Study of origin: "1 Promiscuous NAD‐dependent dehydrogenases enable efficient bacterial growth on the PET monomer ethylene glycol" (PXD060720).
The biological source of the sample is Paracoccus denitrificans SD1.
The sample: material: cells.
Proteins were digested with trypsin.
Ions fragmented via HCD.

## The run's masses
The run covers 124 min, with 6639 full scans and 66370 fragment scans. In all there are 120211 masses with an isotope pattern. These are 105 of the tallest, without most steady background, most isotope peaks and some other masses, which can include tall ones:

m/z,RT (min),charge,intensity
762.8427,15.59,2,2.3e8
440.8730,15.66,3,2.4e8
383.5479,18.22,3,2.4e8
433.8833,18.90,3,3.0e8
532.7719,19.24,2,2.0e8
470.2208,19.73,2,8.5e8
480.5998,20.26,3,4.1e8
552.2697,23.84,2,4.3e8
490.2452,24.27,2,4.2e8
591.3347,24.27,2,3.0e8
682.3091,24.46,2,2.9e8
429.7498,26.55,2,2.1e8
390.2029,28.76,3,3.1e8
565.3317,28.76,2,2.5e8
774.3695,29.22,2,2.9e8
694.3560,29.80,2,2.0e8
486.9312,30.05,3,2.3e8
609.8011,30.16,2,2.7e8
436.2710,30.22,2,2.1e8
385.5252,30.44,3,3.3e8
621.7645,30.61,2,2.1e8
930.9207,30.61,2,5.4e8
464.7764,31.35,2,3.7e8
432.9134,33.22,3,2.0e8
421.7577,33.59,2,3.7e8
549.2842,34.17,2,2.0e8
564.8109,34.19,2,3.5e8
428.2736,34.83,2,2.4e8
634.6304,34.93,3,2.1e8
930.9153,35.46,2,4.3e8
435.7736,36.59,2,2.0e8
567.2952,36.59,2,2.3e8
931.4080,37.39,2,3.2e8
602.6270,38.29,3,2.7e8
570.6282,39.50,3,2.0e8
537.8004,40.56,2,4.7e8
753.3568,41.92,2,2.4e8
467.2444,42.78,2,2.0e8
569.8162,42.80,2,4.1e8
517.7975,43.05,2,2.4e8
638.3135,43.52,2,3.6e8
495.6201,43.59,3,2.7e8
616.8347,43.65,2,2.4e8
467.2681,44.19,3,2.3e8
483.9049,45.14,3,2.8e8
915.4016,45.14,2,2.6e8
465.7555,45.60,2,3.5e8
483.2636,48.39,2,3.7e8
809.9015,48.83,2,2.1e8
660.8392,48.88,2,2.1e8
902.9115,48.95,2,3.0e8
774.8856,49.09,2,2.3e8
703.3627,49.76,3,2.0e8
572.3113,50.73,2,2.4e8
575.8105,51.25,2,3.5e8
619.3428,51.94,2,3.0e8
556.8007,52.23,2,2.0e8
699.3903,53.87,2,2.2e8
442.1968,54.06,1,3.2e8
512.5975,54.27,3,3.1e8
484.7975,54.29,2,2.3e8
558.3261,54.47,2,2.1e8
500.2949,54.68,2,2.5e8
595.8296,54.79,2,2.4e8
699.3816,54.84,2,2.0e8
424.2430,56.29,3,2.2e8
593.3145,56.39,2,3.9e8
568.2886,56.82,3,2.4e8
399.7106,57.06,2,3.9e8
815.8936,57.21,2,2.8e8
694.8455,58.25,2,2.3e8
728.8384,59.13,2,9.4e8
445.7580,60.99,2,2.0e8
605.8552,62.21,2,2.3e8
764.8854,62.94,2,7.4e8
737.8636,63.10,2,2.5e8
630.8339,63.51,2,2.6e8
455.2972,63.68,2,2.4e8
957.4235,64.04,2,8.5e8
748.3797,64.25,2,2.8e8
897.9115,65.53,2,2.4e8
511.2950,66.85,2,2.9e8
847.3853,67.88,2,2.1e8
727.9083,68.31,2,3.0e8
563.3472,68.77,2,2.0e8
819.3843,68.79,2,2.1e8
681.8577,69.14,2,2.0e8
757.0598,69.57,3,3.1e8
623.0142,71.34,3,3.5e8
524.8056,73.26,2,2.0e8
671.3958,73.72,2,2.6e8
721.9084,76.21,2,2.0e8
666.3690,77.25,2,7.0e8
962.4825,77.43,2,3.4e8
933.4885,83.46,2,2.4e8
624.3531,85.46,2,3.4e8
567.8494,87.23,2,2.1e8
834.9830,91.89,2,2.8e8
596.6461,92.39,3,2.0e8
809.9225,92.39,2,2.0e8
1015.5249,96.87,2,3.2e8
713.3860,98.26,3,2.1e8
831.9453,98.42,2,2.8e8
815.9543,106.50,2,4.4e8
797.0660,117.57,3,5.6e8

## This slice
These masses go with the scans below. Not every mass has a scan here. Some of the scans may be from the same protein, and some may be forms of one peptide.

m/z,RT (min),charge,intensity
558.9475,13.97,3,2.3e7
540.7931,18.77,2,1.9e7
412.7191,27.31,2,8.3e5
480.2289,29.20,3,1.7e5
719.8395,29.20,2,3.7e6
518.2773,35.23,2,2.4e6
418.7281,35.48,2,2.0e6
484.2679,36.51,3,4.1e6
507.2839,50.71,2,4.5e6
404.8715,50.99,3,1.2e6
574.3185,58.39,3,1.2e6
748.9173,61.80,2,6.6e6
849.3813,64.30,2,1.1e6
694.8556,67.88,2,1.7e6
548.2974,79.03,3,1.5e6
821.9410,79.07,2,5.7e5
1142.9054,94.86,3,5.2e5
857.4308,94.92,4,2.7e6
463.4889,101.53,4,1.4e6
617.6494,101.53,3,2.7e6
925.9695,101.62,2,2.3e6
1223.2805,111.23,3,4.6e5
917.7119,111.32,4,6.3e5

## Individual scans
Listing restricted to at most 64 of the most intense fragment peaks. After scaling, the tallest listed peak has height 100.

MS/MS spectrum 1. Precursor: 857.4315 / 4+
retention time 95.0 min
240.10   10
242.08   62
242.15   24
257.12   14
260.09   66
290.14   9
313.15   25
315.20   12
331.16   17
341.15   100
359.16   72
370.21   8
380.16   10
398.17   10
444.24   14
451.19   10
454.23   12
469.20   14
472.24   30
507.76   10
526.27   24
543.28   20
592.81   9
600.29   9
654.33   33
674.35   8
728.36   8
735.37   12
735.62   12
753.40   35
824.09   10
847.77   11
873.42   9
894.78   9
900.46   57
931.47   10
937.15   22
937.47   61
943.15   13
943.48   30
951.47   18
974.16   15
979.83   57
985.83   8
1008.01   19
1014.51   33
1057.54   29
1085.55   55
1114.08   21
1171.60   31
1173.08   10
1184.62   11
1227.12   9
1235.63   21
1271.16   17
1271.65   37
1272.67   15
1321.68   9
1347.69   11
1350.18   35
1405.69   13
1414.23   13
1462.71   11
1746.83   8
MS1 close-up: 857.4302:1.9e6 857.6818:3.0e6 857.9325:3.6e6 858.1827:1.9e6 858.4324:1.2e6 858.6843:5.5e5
Peaks accounted for: 290.14: y2 +DR, 526.27: y4 +HV, 654.33: y5 +Q, 753.40: y6 +V, 900.46: y7 +F, 1014.51: y8 +N, 507.76: y8(2+), 1085.55: y9 +A, 543.28: y9(2+), 1184.62: y10 +V, 592.81: y10(2+), 1347.69: y11 +Y, 674.35: y11(2+), 1462.71: y12 +D, 873.42: y15(2+) +PAD, 951.47: y16(2+) +R, 1008.01: y17(2+) +L, 1057.54: y18(2+) +V, 1114.08: y19(2+) +I, 1235.63: y21(2+) +QD, 824.09: y21(3+), 1271.16: y22(2+) +A, 847.77: y22(3+), 1321.68: y23(2+) +T, 1350.18: y24(2+) +G, 1414.23: y25(2+) +Q, 943.15: y25(3+), 985.83: y26(3+) +Q, 260.09: b3 +DGS, 359.16: b4 +V, 472.24: b5 +I, 600.29: b6 +Q, 728.36: b7 +Q, 1171.60: b22(2+), 1227.12: y21-NH3(2+), 1405.69: y25-NH3(2+), 242.08: b3-H2O, 341.15: b4-H2O, 454.23: b5-H2O, 331.16: a4, 444.24: a5, 242.15: int. IQ, 257.12: int. QQ, 370.21: int. IQQ, 943.48: y25(3+) iso1
Putative peptide: DGSVIQQGTAQDIVLRPADDYVANFVQHVDR 0.99

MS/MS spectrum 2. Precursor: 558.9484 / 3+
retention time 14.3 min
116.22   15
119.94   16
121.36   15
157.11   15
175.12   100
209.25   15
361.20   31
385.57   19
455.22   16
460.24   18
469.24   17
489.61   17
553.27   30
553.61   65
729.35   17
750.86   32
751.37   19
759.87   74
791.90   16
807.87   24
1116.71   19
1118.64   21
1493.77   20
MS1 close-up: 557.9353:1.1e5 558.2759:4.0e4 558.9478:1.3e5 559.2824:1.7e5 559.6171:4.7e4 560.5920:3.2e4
Peaks accounted for: no assignments
Putative peptide: none found

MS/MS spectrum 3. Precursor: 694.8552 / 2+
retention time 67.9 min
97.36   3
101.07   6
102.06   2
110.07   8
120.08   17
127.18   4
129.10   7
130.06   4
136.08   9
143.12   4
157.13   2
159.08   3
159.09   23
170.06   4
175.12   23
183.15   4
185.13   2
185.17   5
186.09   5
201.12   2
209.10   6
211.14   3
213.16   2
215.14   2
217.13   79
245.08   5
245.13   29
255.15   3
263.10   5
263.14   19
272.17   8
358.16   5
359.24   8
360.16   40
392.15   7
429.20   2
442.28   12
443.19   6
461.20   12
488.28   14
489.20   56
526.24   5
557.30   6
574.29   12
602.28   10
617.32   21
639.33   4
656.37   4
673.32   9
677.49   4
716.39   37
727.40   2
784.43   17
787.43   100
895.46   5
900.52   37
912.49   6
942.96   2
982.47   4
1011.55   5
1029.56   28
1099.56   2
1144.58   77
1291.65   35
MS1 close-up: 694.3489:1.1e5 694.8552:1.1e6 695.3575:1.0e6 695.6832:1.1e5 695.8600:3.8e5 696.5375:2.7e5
Peaks accounted for: no assignments
Putative peptide: no peptide assigned

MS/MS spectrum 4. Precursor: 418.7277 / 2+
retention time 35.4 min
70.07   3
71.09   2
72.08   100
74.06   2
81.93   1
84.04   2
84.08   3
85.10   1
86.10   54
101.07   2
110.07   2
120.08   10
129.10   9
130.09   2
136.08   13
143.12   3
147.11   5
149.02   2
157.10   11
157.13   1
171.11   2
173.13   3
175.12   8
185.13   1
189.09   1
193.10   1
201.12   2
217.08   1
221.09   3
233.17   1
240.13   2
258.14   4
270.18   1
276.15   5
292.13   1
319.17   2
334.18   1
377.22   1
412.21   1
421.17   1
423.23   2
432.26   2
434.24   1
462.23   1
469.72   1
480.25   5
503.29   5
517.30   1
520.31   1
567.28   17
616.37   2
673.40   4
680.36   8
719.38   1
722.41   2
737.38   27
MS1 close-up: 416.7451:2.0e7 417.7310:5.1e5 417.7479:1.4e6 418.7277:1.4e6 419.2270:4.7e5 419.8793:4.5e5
Peaks accounted for: 147.11: y1 +K, 276.15: y2 +E, 423.23: y3 +F, 480.25: y4 +G, 567.28: y5 +S, 680.36: y6 +L, 737.38: y7 +G, 157.10: b2 +VG, 270.18: b3 +L, 130.09: y1-NH3, 258.14: y2-H2O, 462.23: y4-H2O, 719.38: y7-H2O, 129.10: a2, 143.12: int. GL-CO, 171.11: int. GL, 173.13: int. LS-CO, 201.12: int. LS, 292.13: int. SGF, 421.17: int. SGFE, 72.08: Imm-V, 84.04: Imm-E-H2O, 84.08: Imm-K-NH3, 86.10: Imm-L/I, 120.08: Imm-F
Putative peptide: VGLSGFEK 0.99

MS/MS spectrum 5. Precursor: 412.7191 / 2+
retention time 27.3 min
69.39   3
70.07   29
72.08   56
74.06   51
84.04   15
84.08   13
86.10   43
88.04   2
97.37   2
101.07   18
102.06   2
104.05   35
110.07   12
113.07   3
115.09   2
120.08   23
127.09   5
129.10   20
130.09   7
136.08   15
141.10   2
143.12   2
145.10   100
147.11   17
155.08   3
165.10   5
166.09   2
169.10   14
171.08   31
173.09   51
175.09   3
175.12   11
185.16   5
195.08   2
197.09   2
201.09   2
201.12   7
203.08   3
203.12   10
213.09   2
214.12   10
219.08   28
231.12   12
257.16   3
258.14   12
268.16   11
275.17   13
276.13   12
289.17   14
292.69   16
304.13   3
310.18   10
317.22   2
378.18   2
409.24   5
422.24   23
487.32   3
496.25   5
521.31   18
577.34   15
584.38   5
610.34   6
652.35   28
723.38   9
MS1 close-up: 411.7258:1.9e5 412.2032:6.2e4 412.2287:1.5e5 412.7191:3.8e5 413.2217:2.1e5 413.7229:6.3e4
Peaks accounted for: 147.11: y1 +K, 275.17: y2 +Q, 422.24: y3 +F, 521.31: y4 +V, 652.35: y5 +M, 723.38: y6 +A, 173.09: b2 +TA, 304.13: b3 +M, 129.10: y1-H2O, 130.09: y1-NH3, 257.16: y2-H2O, 258.14: y2-NH3, 155.08: b2-H2O, 74.06: a1, 145.10: a2, 276.13: a3, 175.09: int. AM-CO, 203.08: int. AM, 203.12: int. MV-CO, 231.12: int. MV, 378.18: int. MVF, 72.08: Imm-V, 84.04: Imm-Q-NH3, 84.08: Imm-K-NH3, 101.07: Imm-Q, 104.05: Imm-M, 120.08: Imm-F
Putative peptide: TAMVFQK 0.99

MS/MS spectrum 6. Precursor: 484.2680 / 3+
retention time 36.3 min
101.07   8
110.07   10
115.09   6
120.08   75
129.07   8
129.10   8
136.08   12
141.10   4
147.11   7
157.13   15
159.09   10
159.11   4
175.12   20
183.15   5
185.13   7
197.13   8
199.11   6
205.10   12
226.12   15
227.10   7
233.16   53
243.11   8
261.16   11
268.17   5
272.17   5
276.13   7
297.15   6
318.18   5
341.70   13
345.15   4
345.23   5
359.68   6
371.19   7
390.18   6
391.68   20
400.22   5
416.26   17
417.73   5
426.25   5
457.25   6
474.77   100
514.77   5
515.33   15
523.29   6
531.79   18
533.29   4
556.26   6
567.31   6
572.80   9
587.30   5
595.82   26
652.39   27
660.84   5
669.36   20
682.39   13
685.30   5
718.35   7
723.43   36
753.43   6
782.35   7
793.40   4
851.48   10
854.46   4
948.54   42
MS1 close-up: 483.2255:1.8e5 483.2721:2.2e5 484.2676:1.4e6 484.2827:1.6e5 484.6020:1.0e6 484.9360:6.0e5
Peaks accounted for: 175.12: y1 +R, 345.23: y3 +AV, 416.26: y4 +A, 515.33: y5 +V, 652.39: y6 +H, 723.43: y7 +A, 851.48: y8 +Q, 426.25: y8(2+), 948.54: y9 +P, 474.77: y9(2+), 531.79: y10(2+) +N, 567.31: y11(2+) +A, 595.82: y12(2+) +G, 669.36: y13(2+) +F, 261.16: b2 +IF, 318.18: b3 +G, 417.73: y8-NH3(2+), 660.84: y13-NH3(2+), 233.16: a2, 129.07: int. GA, 205.10: int. FG, 226.12: int. PQ, 243.11: int. GAN, 276.13: int. FGA, 297.15: int. PQA, 390.18: int. FGAN, 533.29: int. PQAHV, 101.07: Imm-Q, 110.07: Imm-H, 120.08: Imm-F
Putative peptide: IFGANPQAHVAAVR 0.99

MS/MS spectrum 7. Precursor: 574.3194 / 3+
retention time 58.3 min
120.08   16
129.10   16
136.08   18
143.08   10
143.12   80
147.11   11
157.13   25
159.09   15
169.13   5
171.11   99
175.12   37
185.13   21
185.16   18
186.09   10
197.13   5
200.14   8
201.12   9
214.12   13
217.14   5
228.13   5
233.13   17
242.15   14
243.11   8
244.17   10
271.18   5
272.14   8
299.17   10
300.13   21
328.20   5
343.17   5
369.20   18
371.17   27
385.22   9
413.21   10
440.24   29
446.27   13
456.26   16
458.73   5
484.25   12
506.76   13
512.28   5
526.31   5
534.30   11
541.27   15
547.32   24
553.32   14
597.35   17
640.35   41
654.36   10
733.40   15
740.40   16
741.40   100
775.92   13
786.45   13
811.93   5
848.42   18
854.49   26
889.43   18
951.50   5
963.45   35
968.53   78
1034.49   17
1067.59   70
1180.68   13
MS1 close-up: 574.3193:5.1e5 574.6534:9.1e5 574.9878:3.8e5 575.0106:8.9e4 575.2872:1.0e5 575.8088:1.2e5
Peaks accounted for: 175.12: y1 +R, 369.20: y3 +GH, 440.24: y4 +A, 553.32: y5 +I, 640.35: y6 +S, 741.40: y7 +T, 854.49: y8 +I, 968.53: y9 +N, 1067.59: y10 +V, 534.30: y10(2+), 1180.68: y11 +I, 740.40: y16(2+), 775.92: y17(2+) +A, 171.11: b2 +VA, 242.15: b3 +A, 299.17: b4 +G, 413.21: b6 +GG, 541.27: b8 +GA, 654.36: b9 +I, 951.50: y9-NH3, 143.12: a2, 271.18: a4, 385.22: a6, 143.08: int. AA, 157.13: int. AI-CO, 185.13: int. AI, 186.09: int. AGG, 200.14: int. NI-CO, 201.12: int. SI, 214.12: int. VN, 228.13: int. NI, 243.11: int. AGGG
Putative peptide: VAAGGGGAIVNITSIAGHR 0.99

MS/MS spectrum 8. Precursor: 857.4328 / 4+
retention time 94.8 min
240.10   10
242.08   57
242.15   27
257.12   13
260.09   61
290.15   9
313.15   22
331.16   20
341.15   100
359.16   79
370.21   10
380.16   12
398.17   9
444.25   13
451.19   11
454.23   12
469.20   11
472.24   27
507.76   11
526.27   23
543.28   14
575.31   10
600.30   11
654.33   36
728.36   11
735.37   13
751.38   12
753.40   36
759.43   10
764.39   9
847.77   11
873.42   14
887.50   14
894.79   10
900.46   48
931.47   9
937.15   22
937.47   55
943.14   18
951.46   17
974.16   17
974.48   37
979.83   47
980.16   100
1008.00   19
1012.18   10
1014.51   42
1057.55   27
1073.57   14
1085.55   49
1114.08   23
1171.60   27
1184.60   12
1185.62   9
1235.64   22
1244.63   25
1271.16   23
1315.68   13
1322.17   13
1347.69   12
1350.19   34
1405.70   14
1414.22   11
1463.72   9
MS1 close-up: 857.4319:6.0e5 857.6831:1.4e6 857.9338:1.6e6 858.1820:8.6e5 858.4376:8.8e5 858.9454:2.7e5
The same precursor as scan 1 and at about the same time. Recurring here: scan 1's y18(2+), y19(2+), y21(2+), y22(2+), y22(3+), y24(2+), y25(2+) and y25(3+).
Peaks accounted for: 290.15: y2 +DR, 526.27: y4 +HV, 654.33: y5 +Q, 753.40: y6 +V, 900.46: y7 +F, 1014.51: y8 +N, 507.76: y8(2+), 1085.55: y9 +A, 543.28: y9(2+), 1184.60: y10 +V, 1347.69: y11 +Y, 873.42: y15(2+), 951.46: y16(2+) +R, 1008.00: y17(2+) +L, 1057.55: y18(2+) +V, 1114.08: y19(2+) +I, 1235.64: y21(2+) +QD, 1271.16: y22(2+) +A, 847.77: y22(3+), 1350.19: y24(2+) +GT, 1414.22: y25(2+) +Q, 943.14: y25(3+), 260.09: b3 +DGS, 359.16: b4 +V, 472.24: b5 +I, 600.30: b6 +Q, 728.36: b7 +Q, 1171.60: b22(2+), 1405.70: y25-NH3(2+), 242.08: b3-H2O, 341.15: b4-H2O, 454.23: b5-H2O, 974.48: b19-NH3(2+), 331.16: a4, 444.25: a5, 242.15: int. IQ, 257.12: int. QQ, 370.21: int. IQQ
Putative peptide: DGSVIQQGTAQDIVLRPADDYVANFVQHVDR 0.99

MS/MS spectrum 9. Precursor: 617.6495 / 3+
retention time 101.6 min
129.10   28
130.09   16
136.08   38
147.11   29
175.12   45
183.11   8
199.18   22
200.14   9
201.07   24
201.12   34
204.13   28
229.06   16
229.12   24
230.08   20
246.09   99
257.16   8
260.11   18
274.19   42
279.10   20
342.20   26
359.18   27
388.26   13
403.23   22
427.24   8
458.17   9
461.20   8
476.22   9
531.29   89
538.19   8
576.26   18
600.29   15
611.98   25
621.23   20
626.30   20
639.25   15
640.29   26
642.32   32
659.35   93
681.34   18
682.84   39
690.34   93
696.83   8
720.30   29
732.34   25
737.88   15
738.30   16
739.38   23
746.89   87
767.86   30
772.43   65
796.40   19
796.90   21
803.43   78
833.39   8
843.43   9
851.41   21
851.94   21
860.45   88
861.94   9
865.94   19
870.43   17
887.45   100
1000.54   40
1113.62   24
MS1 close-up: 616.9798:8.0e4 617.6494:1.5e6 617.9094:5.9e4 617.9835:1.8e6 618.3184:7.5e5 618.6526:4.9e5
Peaks accounted for: 175.12: y1 +R, 274.19: y2 +V, 403.23: y3 +E, 531.29: y4 +Q, 659.35: y5 +Q, 772.43: y6 +L, 887.45: y7 +D, 1000.54: y8 +L, 1113.62: y9 +L, 279.10: b2 +YD, 538.19: b4 +MQ, 639.25: b5 +T, 738.30: b6 +V, 257.16: y2-NH3, 642.32: y5-NH3, 870.43: y7-NH3, 621.23: b5-H2O, 720.30: b6-H2O, 833.39: b7-H2O, 611.98: parent-NH3(3+), 183.11: int. TV-H2O, 201.12: int. TV, 229.12: int. LD, 260.11: int. MQ, 342.20: int. LLD, 136.08: Imm-Y
Putative peptide: YDMQTVLLDLQQEVR 0.99

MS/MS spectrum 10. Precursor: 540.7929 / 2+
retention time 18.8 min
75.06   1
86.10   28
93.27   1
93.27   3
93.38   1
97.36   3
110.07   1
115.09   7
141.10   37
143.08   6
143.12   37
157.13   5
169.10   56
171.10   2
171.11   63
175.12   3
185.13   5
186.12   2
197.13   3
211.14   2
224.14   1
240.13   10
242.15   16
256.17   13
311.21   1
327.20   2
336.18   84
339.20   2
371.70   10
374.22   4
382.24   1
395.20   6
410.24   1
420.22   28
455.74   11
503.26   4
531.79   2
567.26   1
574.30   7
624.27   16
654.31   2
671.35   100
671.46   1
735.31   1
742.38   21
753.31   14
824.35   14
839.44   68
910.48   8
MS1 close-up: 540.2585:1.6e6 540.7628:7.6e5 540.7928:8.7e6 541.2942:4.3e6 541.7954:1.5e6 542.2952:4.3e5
Peaks accounted for: 175.12: y1 +R, 395.20: y3 +YG, 742.38: y6 +FVT, 371.70: y6(2+), 839.44: y7 +P, 420.22: y7(2+), 242.15: b3 +AGL, 339.20: b4 +P, 224.14: b3-H2O, 311.21: a4, 531.79: parent-H2O(2+), 86.10: Imm-L/I
Putative peptide: AGLPFVTYGR 0.25
Looks chimeric with: AALAEGGDYGR [z=2] - 143.08: b2, 256.17: b3, 327.20: b4, 624.27: y6, 753.31: y7, 824.35: y8

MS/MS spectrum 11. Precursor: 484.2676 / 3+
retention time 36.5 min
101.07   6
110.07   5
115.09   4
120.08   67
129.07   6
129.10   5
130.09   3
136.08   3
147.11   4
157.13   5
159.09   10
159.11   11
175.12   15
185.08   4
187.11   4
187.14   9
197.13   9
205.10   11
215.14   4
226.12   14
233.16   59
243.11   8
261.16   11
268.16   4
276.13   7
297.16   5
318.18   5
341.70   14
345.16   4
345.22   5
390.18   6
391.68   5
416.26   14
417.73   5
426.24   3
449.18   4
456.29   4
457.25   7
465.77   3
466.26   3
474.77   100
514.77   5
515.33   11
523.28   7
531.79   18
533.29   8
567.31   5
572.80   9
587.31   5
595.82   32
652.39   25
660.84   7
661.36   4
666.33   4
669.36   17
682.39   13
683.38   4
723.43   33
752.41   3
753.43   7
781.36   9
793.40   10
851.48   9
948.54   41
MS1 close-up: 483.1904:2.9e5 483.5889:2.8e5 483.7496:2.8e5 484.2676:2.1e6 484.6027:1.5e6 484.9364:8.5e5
The same precursor as scan 6 and at about the same time. The peaks in common include scan 6's y8, y8(2+), y9, y9(2+), y10(2+), y11(2+), y12(2+) and y13(2+).
Peaks accounted for: 175.12: y1 +R, 345.22: y3 +AV, 416.26: y4 +A, 515.33: y5 +V, 652.39: y6 +H, 723.43: y7 +A, 851.48: y8 +Q, 426.24: y8(2+), 948.54: y9 +P, 474.77: y9(2+), 531.79: y10(2+) +N, 567.31: y11(2+) +A, 595.82: y12(2+) +G, 669.36: y13(2+) +F, 261.16: b2 +IF, 318.18: b3 +G, 417.73: y8-NH3(2+), 466.26: y9-NH3(2+), 523.28: y10-NH3(2+), 587.31: y12-NH3(2+), 660.84: y13-NH3(2+), 233.16: a2, 129.07: int. GA, 205.10: int. FG, 226.12: int. PQ, 243.11: int. GAN, 276.13: int. FGA, 297.16: int. PQA, 390.18: int. FGAN, 533.29: int. PQAHV, 101.07: Imm-Q, 110.07: Imm-H, 120.08: Imm-F
Putative peptide: IFGANPQAHVAAVR 0.99

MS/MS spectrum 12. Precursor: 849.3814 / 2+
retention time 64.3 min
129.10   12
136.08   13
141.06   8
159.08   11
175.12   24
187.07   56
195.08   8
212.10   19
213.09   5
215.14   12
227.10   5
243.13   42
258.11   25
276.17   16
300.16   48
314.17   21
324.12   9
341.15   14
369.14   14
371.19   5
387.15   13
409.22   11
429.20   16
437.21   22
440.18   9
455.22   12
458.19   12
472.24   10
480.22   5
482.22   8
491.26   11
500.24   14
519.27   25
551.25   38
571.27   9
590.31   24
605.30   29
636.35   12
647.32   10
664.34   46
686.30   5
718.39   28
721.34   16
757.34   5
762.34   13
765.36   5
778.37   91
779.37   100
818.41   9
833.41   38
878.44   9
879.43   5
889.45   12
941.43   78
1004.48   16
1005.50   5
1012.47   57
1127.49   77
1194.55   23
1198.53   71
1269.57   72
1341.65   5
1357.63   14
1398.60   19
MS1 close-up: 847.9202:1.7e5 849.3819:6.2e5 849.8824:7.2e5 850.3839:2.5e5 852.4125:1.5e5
Peaks accounted for: 175.12: y1 +R, 276.17: y2 +T, 519.27: y4 +GW, 590.31: y5 +A, 721.34: y6 +M, 778.37: y7 +G, 941.43: y8 +Y, 1012.47: y9 +A, 1127.49: y10 +D, 1198.53: y11 +A, 1269.57: y12 +A, 1398.60: y13 +E, 187.07: b2 +GE, 300.16: b3 +L, 429.20: b4 +E, 500.24: b5 +A, 571.27: b6 +A, 686.30: b7 +D, 757.34: b8 +A, 482.22: b5-H2O, 159.08: a2, 472.24: a5, 215.14: int. EL-CO, 243.13: int. EL, 258.11: int. AAD, 314.17: int. LEA, 387.15: int. EAAD, 136.08: Imm-Y
Putative peptide: GELEAADAYGMAGWTR 0.99

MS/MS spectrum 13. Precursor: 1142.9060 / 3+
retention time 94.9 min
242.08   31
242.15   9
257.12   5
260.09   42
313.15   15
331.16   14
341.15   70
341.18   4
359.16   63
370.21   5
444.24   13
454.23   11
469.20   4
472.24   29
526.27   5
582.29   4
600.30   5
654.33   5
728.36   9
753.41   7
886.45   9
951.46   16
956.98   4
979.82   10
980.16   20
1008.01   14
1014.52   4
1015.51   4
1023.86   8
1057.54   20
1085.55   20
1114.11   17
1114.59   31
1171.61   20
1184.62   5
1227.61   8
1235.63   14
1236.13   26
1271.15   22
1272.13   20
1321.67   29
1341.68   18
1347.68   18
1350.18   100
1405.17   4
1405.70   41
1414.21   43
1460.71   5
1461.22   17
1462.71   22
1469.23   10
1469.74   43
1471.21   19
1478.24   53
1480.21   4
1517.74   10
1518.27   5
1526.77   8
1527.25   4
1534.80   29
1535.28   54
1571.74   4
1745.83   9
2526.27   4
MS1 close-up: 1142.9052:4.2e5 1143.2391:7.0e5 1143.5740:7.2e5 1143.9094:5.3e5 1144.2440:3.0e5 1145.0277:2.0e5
The same neutral mass as scan 1, in a different charge state and at about the same time. Shared peaks include scan 1's y16(2+), y17(2+), y18(2+), y21(2+), y22(2+), y23(2+), y24(2+) and y25(2+).
Peaks accounted for: 526.27: y4, 654.33: y5 +Q, 1014.52: y8 +NFV, 1085.55: y9 +A, 1184.62: y10 +V, 1347.68: y11 +Y, 1462.71: y12 +D, 1745.83: y15 +PAD, 951.46: y16(2+) +R, 1008.01: y17(2+) +L, 1057.54: y18(2+) +V, 1235.63: y21(2+) +QDI, 1271.15: y22(2+) +A, 1321.67: y23(2+) +T, 1350.18: y24(2+) +G, 1414.21: y25(2+) +Q, 1478.24: y26(2+) +Q, 260.09: b3 +DGS, 359.16: b4 +V, 472.24: b5 +I, 600.30: b6 +Q, 728.36: b7 +Q, 1341.68: y24-NH3(2+), 1405.70: y25-NH3(2+), 1469.23: y26-H2O(2+), 1469.74: y26-NH3(2+), 242.08: b3-H2O, 341.15: b4-H2O, 454.23: b5-H2O, 582.29: b6-H2O, 331.16: a4, 444.24: a5, 242.15: int. IQ, 257.12: int. QQ, 370.21: int. IQQ, 1236.13: y21(2+) iso1
Putative peptide: DGSVIQQGTAQDIVLRPADDYVANFVQHVDR 0.99

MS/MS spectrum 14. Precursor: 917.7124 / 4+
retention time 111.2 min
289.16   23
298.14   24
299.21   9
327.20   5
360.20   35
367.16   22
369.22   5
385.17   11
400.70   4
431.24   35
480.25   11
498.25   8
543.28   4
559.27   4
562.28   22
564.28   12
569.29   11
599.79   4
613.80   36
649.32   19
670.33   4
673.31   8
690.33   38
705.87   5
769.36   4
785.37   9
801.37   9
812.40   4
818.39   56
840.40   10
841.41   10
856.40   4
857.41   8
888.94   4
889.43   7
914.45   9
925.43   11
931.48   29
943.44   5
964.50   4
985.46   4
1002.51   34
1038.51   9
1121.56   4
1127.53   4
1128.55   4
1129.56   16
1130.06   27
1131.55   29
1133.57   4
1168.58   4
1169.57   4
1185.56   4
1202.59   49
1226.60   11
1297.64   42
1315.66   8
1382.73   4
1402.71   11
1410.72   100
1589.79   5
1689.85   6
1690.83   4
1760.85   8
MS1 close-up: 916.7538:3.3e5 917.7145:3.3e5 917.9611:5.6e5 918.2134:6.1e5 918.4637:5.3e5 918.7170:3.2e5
Peaks accounted for: 289.16: y2 +NR, 360.20: y3 +A, 431.24: y4 +A, 562.28: y5 +M, 690.33: y6 +Q, 818.39: y7 +Q, 931.48: y8 +L, 1002.51: y9 +A, 1131.55: y10 +E, 1202.59: y11 +A, 1315.66: y12 +I, 1402.71: y13 +S, 1760.85: y17, 1129.56: y22(2+), 327.20: b4, 964.50: b10, 1226.60: b12 +FD, 613.80: b12(2+), 1297.64: b13 +A, 649.32: b13(2+), 1410.72: b14 +L, 705.87: b14(2+), 1133.57: b23(2+), 673.31: y6-NH3, 801.37: y7-NH3, 914.45: y8-NH3, 1185.56: y11-NH3, 1690.83: b17-NH3, 888.94: b18-H2O(2+), 889.43: b18-NH3(2+), 299.21: a4, 1382.73: a14, 298.14: int. PEA, 385.17: int. PEAS, 498.25: int. PEASI, 569.29: int. PEASIA, 1130.06: y22(2+) iso1
Putative peptide: VGAVMLAQHGFDALPEASIATDASIAEALQQMAANR 0.99

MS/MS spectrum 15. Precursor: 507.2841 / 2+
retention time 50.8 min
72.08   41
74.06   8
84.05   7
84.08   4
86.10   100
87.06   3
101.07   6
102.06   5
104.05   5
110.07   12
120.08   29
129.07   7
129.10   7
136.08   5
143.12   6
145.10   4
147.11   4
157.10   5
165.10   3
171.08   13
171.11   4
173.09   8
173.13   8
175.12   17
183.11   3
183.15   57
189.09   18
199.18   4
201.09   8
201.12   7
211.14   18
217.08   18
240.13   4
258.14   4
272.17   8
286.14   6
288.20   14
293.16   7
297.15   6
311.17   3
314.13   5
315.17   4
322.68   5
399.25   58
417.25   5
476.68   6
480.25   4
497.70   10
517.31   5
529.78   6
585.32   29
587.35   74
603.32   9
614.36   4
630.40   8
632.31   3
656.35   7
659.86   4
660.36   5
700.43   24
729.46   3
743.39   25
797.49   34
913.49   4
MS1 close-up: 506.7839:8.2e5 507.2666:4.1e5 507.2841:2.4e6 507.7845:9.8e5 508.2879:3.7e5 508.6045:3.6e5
Peaks accounted for: 175.12: y1 +R, 288.20: y2 +I, 417.25: y3 +E, 587.35: y5 +GI, 700.43: y6 +I, 797.49: y7 +P, 399.25: y7(2+), 217.08: b2 +TD, 314.13: b3 +P, 74.06: a1, 189.09: a2, 286.14: a3, 143.12: int. IG-CO, 171.11: int. IG, 183.15: int. PI-CO, 211.14: int. PI, 84.05: Imm-E-H2O, 86.10: Imm-L/I, 102.06: Imm-E
Putative peptide: TDPIGIEIR 0.99

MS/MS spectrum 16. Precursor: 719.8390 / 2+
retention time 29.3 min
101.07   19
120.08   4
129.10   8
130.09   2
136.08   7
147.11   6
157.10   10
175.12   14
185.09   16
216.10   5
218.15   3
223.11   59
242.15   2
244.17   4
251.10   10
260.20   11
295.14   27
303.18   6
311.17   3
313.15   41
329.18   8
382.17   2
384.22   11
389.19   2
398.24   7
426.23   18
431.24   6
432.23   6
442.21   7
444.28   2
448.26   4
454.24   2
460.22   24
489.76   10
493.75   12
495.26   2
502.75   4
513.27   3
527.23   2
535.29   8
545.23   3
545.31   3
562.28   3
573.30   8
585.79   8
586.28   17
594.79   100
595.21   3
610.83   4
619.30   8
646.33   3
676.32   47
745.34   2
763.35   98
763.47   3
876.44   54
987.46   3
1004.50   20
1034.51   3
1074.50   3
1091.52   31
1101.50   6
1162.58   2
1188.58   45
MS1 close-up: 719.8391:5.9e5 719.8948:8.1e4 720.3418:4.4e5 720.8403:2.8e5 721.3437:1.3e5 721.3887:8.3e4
Peaks accounted for: 175.12: y1 +R, 303.18: y2 +Q, 431.24: y3 +Q, 562.28: y4 +M, 619.30: y5 +G, 382.17: y7(2+) +SG, 876.44: y8 +L, 1004.50: y9 +Q, 502.75: y9(2+), 1091.52: y10 +S, 1188.58: y11 +P, 594.79: y11(2+), 251.10: b2 +SY, 987.46: y9-NH3, 493.75: y9-H2O(2+), 1074.50: y10-NH3, 585.79: y11-H2O(2+), 586.28: y11-NH3(2+), 545.23: b5-H2O, 223.11: a2, 157.10: int. PS-CO, 185.09: int. PS, 216.10: int. SQ, 242.15: int. QL, 295.14: int. PSQ-H2O, 311.17: int. SQL-H2O, 313.15: int. PSQ, 329.18: int. SQL, 426.23: int. PSQL, 513.27: int. PSQLS, 101.07: Imm-Q, 136.08: Imm-Y
Putative peptide: SYPSQLSGGMQQR 0.99

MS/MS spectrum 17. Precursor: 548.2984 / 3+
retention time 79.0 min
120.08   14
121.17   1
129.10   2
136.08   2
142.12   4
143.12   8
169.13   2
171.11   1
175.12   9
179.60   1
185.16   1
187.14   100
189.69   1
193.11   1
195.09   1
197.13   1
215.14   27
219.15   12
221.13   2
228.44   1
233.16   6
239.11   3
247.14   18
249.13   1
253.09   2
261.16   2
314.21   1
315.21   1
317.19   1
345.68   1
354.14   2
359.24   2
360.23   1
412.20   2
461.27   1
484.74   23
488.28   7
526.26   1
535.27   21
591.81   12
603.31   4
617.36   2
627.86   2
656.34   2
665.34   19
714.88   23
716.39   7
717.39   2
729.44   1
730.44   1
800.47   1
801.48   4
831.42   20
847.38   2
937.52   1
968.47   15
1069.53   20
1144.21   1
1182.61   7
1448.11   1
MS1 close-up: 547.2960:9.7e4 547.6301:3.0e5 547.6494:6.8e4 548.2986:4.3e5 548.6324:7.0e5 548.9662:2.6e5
Peaks accounted for: 175.12: y1 +R, 359.24: y3 +AL, 488.28: y4 +E, 603.31: y5 +D, 716.39: y6 +L, 831.42: y7 +D, 968.47: y8 +H, 484.74: y8(2+), 1069.53: y9 +T, 535.27: y9(2+), 1182.61: y10 +I, 591.81: y10(2+), 665.34: y11(2+) +F, 714.88: y12(2+) +V, 215.14: b2 +TI, 314.21: b3 +V, 461.27: b4 +F, 526.26: y9-H2O(2+), 656.34: y11-H2O(2+), 197.13: b2-H2O, 187.14: a2, 219.15: int. VF-CO, 233.16: int. FI-CO, 239.11: int. TH, 247.14: int. VF, 253.09: int. HD, 261.16: int. FI, 354.14: int. THD, 360.23: int. IVF, 120.08: Imm-F
Putative peptide: TIVFITHDLDEALR 0.99

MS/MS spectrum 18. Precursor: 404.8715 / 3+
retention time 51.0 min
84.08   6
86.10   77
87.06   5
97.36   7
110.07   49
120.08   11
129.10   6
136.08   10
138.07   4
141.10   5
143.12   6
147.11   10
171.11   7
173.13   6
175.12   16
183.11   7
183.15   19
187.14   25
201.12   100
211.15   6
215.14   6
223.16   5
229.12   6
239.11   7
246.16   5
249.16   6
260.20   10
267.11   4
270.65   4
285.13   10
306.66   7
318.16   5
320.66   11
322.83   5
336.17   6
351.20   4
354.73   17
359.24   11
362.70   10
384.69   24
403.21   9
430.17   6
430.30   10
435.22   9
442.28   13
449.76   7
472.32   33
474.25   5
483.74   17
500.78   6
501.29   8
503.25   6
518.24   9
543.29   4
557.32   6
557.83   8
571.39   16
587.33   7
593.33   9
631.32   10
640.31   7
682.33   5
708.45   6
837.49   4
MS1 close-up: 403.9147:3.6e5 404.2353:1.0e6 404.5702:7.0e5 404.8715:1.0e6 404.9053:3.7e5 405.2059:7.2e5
Peaks accounted for: no assignments
Putative peptide: unassigned
Several fragments fit a peptide of similar m/z: PLYEHVLIAR [z=3] - 175.12: y1, 211.15: b2, 246.16: y2, 359.24: y3, 472.32: y4, 503.25: b4, 571.39: y5, 708.45: y6, 837.49: y7

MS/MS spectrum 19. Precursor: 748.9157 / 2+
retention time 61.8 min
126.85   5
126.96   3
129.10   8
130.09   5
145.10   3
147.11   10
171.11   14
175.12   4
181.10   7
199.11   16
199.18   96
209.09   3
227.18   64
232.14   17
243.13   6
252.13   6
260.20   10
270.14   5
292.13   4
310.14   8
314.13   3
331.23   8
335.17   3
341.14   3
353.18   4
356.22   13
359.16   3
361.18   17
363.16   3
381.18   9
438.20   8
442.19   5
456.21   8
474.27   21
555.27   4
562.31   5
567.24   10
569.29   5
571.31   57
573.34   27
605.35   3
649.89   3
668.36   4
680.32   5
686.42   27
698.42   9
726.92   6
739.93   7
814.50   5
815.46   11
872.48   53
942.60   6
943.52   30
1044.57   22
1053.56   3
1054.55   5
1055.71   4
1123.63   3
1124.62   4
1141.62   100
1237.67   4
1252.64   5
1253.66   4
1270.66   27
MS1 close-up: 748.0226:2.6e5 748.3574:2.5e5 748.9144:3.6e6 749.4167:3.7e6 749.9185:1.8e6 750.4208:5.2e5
Peaks accounted for: 175.12: y1 +R, 232.14: y2 +G, 361.18: y3 +E, 474.27: y4 +I, 573.34: y5 +V, 686.42: y6 +I, 815.46: y7 +E, 872.48: y8 +G, 943.52: y9 +A, 1044.57: y10 +T, 1141.62: y11 +P, 571.31: y11(2+), 1270.66: y12 +E, 227.18: b2 +LI, 356.22: b3 +E, 562.31: y11-H2O(2+), 199.18: a2, 243.13: int. IE, 252.13: int. PTA-H2O, 270.14: int. PTA, 359.16: int. TAGE, 456.21: int. PTAGE, 569.29: int. PTAGEI
Putative peptide: LIEPTAGEIVIEGR 0.99
Looks chimeric with: TPDQLKEQLLALK [z=2] - 147.11: y1, 199.11: b2, 260.20: y2, 314.13: b3, 331.23: y3, 442.19: b4, 814.50: y7, 942.60: y8, 1053.56: b9, 1237.67: b11

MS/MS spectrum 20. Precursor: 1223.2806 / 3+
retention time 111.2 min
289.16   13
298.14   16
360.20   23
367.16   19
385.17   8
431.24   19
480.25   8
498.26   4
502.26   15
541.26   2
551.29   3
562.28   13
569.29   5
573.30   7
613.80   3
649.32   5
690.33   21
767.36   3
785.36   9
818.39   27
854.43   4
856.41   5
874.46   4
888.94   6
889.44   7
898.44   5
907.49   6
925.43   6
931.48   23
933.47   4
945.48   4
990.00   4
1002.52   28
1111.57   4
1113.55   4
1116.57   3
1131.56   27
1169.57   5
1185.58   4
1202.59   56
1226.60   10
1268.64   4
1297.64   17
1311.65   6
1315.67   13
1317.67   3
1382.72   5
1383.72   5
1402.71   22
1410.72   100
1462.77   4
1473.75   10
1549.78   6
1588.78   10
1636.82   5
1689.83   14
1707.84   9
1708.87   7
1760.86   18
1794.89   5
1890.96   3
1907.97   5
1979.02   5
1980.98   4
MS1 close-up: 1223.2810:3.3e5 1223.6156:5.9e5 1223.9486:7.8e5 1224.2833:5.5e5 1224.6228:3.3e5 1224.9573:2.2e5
The same neutral mass as scan 14, in a different charge state and at about the same time. Shared peaks include scan 14's y7, y8, y9, y10, y11, y12, y13 and y17.
Peaks accounted for: 289.16: y2 +NR, 360.20: y3 +A, 431.24: y4 +A, 562.28: y5 +M, 690.33: y6 +Q, 818.39: y7 +Q, 931.48: y8 +L, 1002.52: y9 +A, 1131.56: y10 +E, 1202.59: y11 +A, 1315.67: y12 +I, 1402.71: y13 +S, 1473.75: y14 +A, 1588.78: y15 +D, 1689.83: y16 +T, 1760.86: y17 +A, 907.49: b9, 1111.57: b11 +GF, 1226.60: b12 +D, 613.80: b12(2+), 1297.64: b13 +A, 649.32: b13(2+), 1410.72: b14 +L, 1636.82: b16 +PE, 1707.84: b17 +A, 854.43: b17(2+), 1794.89: b18 +S, 1907.97: b19 +I, 1979.02: b20 +A, 990.00: b20(2+), 1113.55: y10-H2O, 1185.58: y11-NH3, 888.94: b18-H2O(2+), 889.44: b18-NH3(2+), 1890.96: b19-NH3, 945.48: b19-H2O(2+), 1382.72: a14, 298.14: int. PEA, 385.17: int. PEAS, 498.26: int. PEASI, 569.29: int. PEASIA, 1383.72: a14 iso1
Putative peptide: VGAVMLAQHGFDALPEASIATDASIAEALQQMAANR 0.99

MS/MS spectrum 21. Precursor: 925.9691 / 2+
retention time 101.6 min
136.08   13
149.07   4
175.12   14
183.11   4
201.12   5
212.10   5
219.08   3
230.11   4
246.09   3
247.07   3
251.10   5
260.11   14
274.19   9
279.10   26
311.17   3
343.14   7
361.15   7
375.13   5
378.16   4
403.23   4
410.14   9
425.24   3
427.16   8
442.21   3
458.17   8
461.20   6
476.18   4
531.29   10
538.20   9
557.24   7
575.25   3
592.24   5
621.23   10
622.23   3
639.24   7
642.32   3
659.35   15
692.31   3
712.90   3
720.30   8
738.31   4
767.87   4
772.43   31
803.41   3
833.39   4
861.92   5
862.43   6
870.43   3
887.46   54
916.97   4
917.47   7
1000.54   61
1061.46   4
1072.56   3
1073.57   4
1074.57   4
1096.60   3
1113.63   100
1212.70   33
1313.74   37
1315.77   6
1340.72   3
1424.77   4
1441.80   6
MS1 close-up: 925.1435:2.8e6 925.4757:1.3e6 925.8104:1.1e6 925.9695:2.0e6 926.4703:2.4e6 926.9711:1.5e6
Same neutral mass as scan 9, in a different charge state and at about the same time. Recurring here: that scan's y2, y3, y4, y5, y6, y7, y8 and y9.
Peaks accounted for: 175.12: y1 +R, 274.19: y2 +V, 403.23: y3 +E, 531.29: y4 +Q, 659.35: y5 +Q, 772.43: y6 +L, 887.46: y7 +D, 1000.54: y8 +L, 1113.63: y9 +L, 1212.70: y10 +V, 1313.74: y11 +T, 1441.80: y12 +Q, 279.10: b2 +YD, 410.14: b3 +M, 538.20: b4 +Q, 639.24: b5 +T, 738.31: b6 +V, 642.32: y5-NH3, 870.43: y7-NH3, 1096.60: y9-NH3, 1424.77: y12-NH3, 621.23: b5-H2O, 720.30: b6-H2O, 833.39: b7-H2O, 251.10: a2, 916.97: parent-H2O(2+), 183.11: int. TV-H2O, 201.12: int. TV, 212.10: int. QT-H2O, 219.08: int. DM-CO, 230.11: int. QT, 247.07: int. DM, 260.11: int. MQ, 343.14: int. MQT-H2O, 361.15: int. MQT, 375.13: int. DMQ, 476.18: int. DMQT, 136.08: Imm-Y, 917.47: parent-H2O(2+) iso1
Putative peptide: YDMQTVLLDLQQEVR 0.99

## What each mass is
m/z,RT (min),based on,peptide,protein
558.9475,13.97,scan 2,unknown,-
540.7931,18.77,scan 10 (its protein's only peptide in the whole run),AGLPFVTYGR (only a guess),"LacI family transcriptional regulator (A0A533I3B2), if the peptide is right (rests on one peptide)"
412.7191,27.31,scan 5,TAMVFQK,Quaternary amine transport ATP-binding protein (A1B0L4)
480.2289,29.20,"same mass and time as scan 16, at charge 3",SYPSQLSGGMQQR,Quaternary amine transport ATP-binding protein (A1B0L4)
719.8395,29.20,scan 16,SYPSQLSGGMQQR,Quaternary amine transport ATP-binding protein (A1B0L4)
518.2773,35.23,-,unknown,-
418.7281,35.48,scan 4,VGLSGFEK,Quaternary amine transport ATP-binding protein (A1B0L4)
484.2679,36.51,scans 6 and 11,IFGANPQAHVAAVR,Quaternary amine transport ATP-binding protein (A1B0L4)
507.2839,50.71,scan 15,TDPIGIEIR,Quaternary amine transport ATP-binding protein (A1B0L4)
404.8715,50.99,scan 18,unknown,-
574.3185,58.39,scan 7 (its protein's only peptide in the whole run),VAAGGGGAIVNITSIAGHR,Short-chain dehydrogenase/reductase SDR (A1B403) (rests on one peptide)
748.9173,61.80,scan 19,LIEPTAGEIVIEGR,Quaternary amine transport ATP-binding protein (A1B0L4)
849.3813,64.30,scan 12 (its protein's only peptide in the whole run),GELEAADAYGMAGWTR,"Amino acid ABC transporter membrane protein 2, PAAT family (A1B8C6) (rests on one peptide)"
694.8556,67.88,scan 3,unknown,-
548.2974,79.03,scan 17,TIVFITHDLDEALR,Quaternary amine transport ATP-binding protein (A1B0L4)
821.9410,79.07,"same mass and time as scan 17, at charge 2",TIVFITHDLDEALR,Quaternary amine transport ATP-binding protein (A1B0L4)
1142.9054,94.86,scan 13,DGSVIQQGTAQDIVLRPADDYVANFVQHVDR,Quaternary amine transport ATP-binding protein (A1B0L4)
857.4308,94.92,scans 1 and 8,DGSVIQQGTAQDIVLRPADDYVANFVQHVDR,Quaternary amine transport ATP-binding protein (A1B0L4)
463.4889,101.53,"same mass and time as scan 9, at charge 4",YDMQTVLLDLQQEVR,Quaternary amine transport ATP-binding protein (A1B0L4)
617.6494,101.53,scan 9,YDMQTVLLDLQQEVR,Quaternary amine transport ATP-binding protein (A1B0L4)
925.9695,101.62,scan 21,YDMQTVLLDLQQEVR,Quaternary amine transport ATP-binding protein (A1B0L4)
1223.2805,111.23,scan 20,VGAVMLAQHGFDALPEASIATDASIAEALQQMAANR,Quaternary amine transport ATP-binding protein (A1B0L4)
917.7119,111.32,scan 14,VGAVMLAQHGFDALPEASIATDASIAEALQQMAANR,Quaternary amine transport ATP-binding protein (A1B0L4)

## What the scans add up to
- Scans 1, 4, 5, 6, 8, 9, 11, 13, 14, 15, 16, 17, 19, 20 and 21: 10 peptides of Quaternary amine transport ATP-binding protein (Pden_0947, A1B0L4). These scans cover residues 2-10, 15-28, 79-92, 110-116, 154-174, 203-217, 219-232, 242-272 and 278-313 of its 348 residues.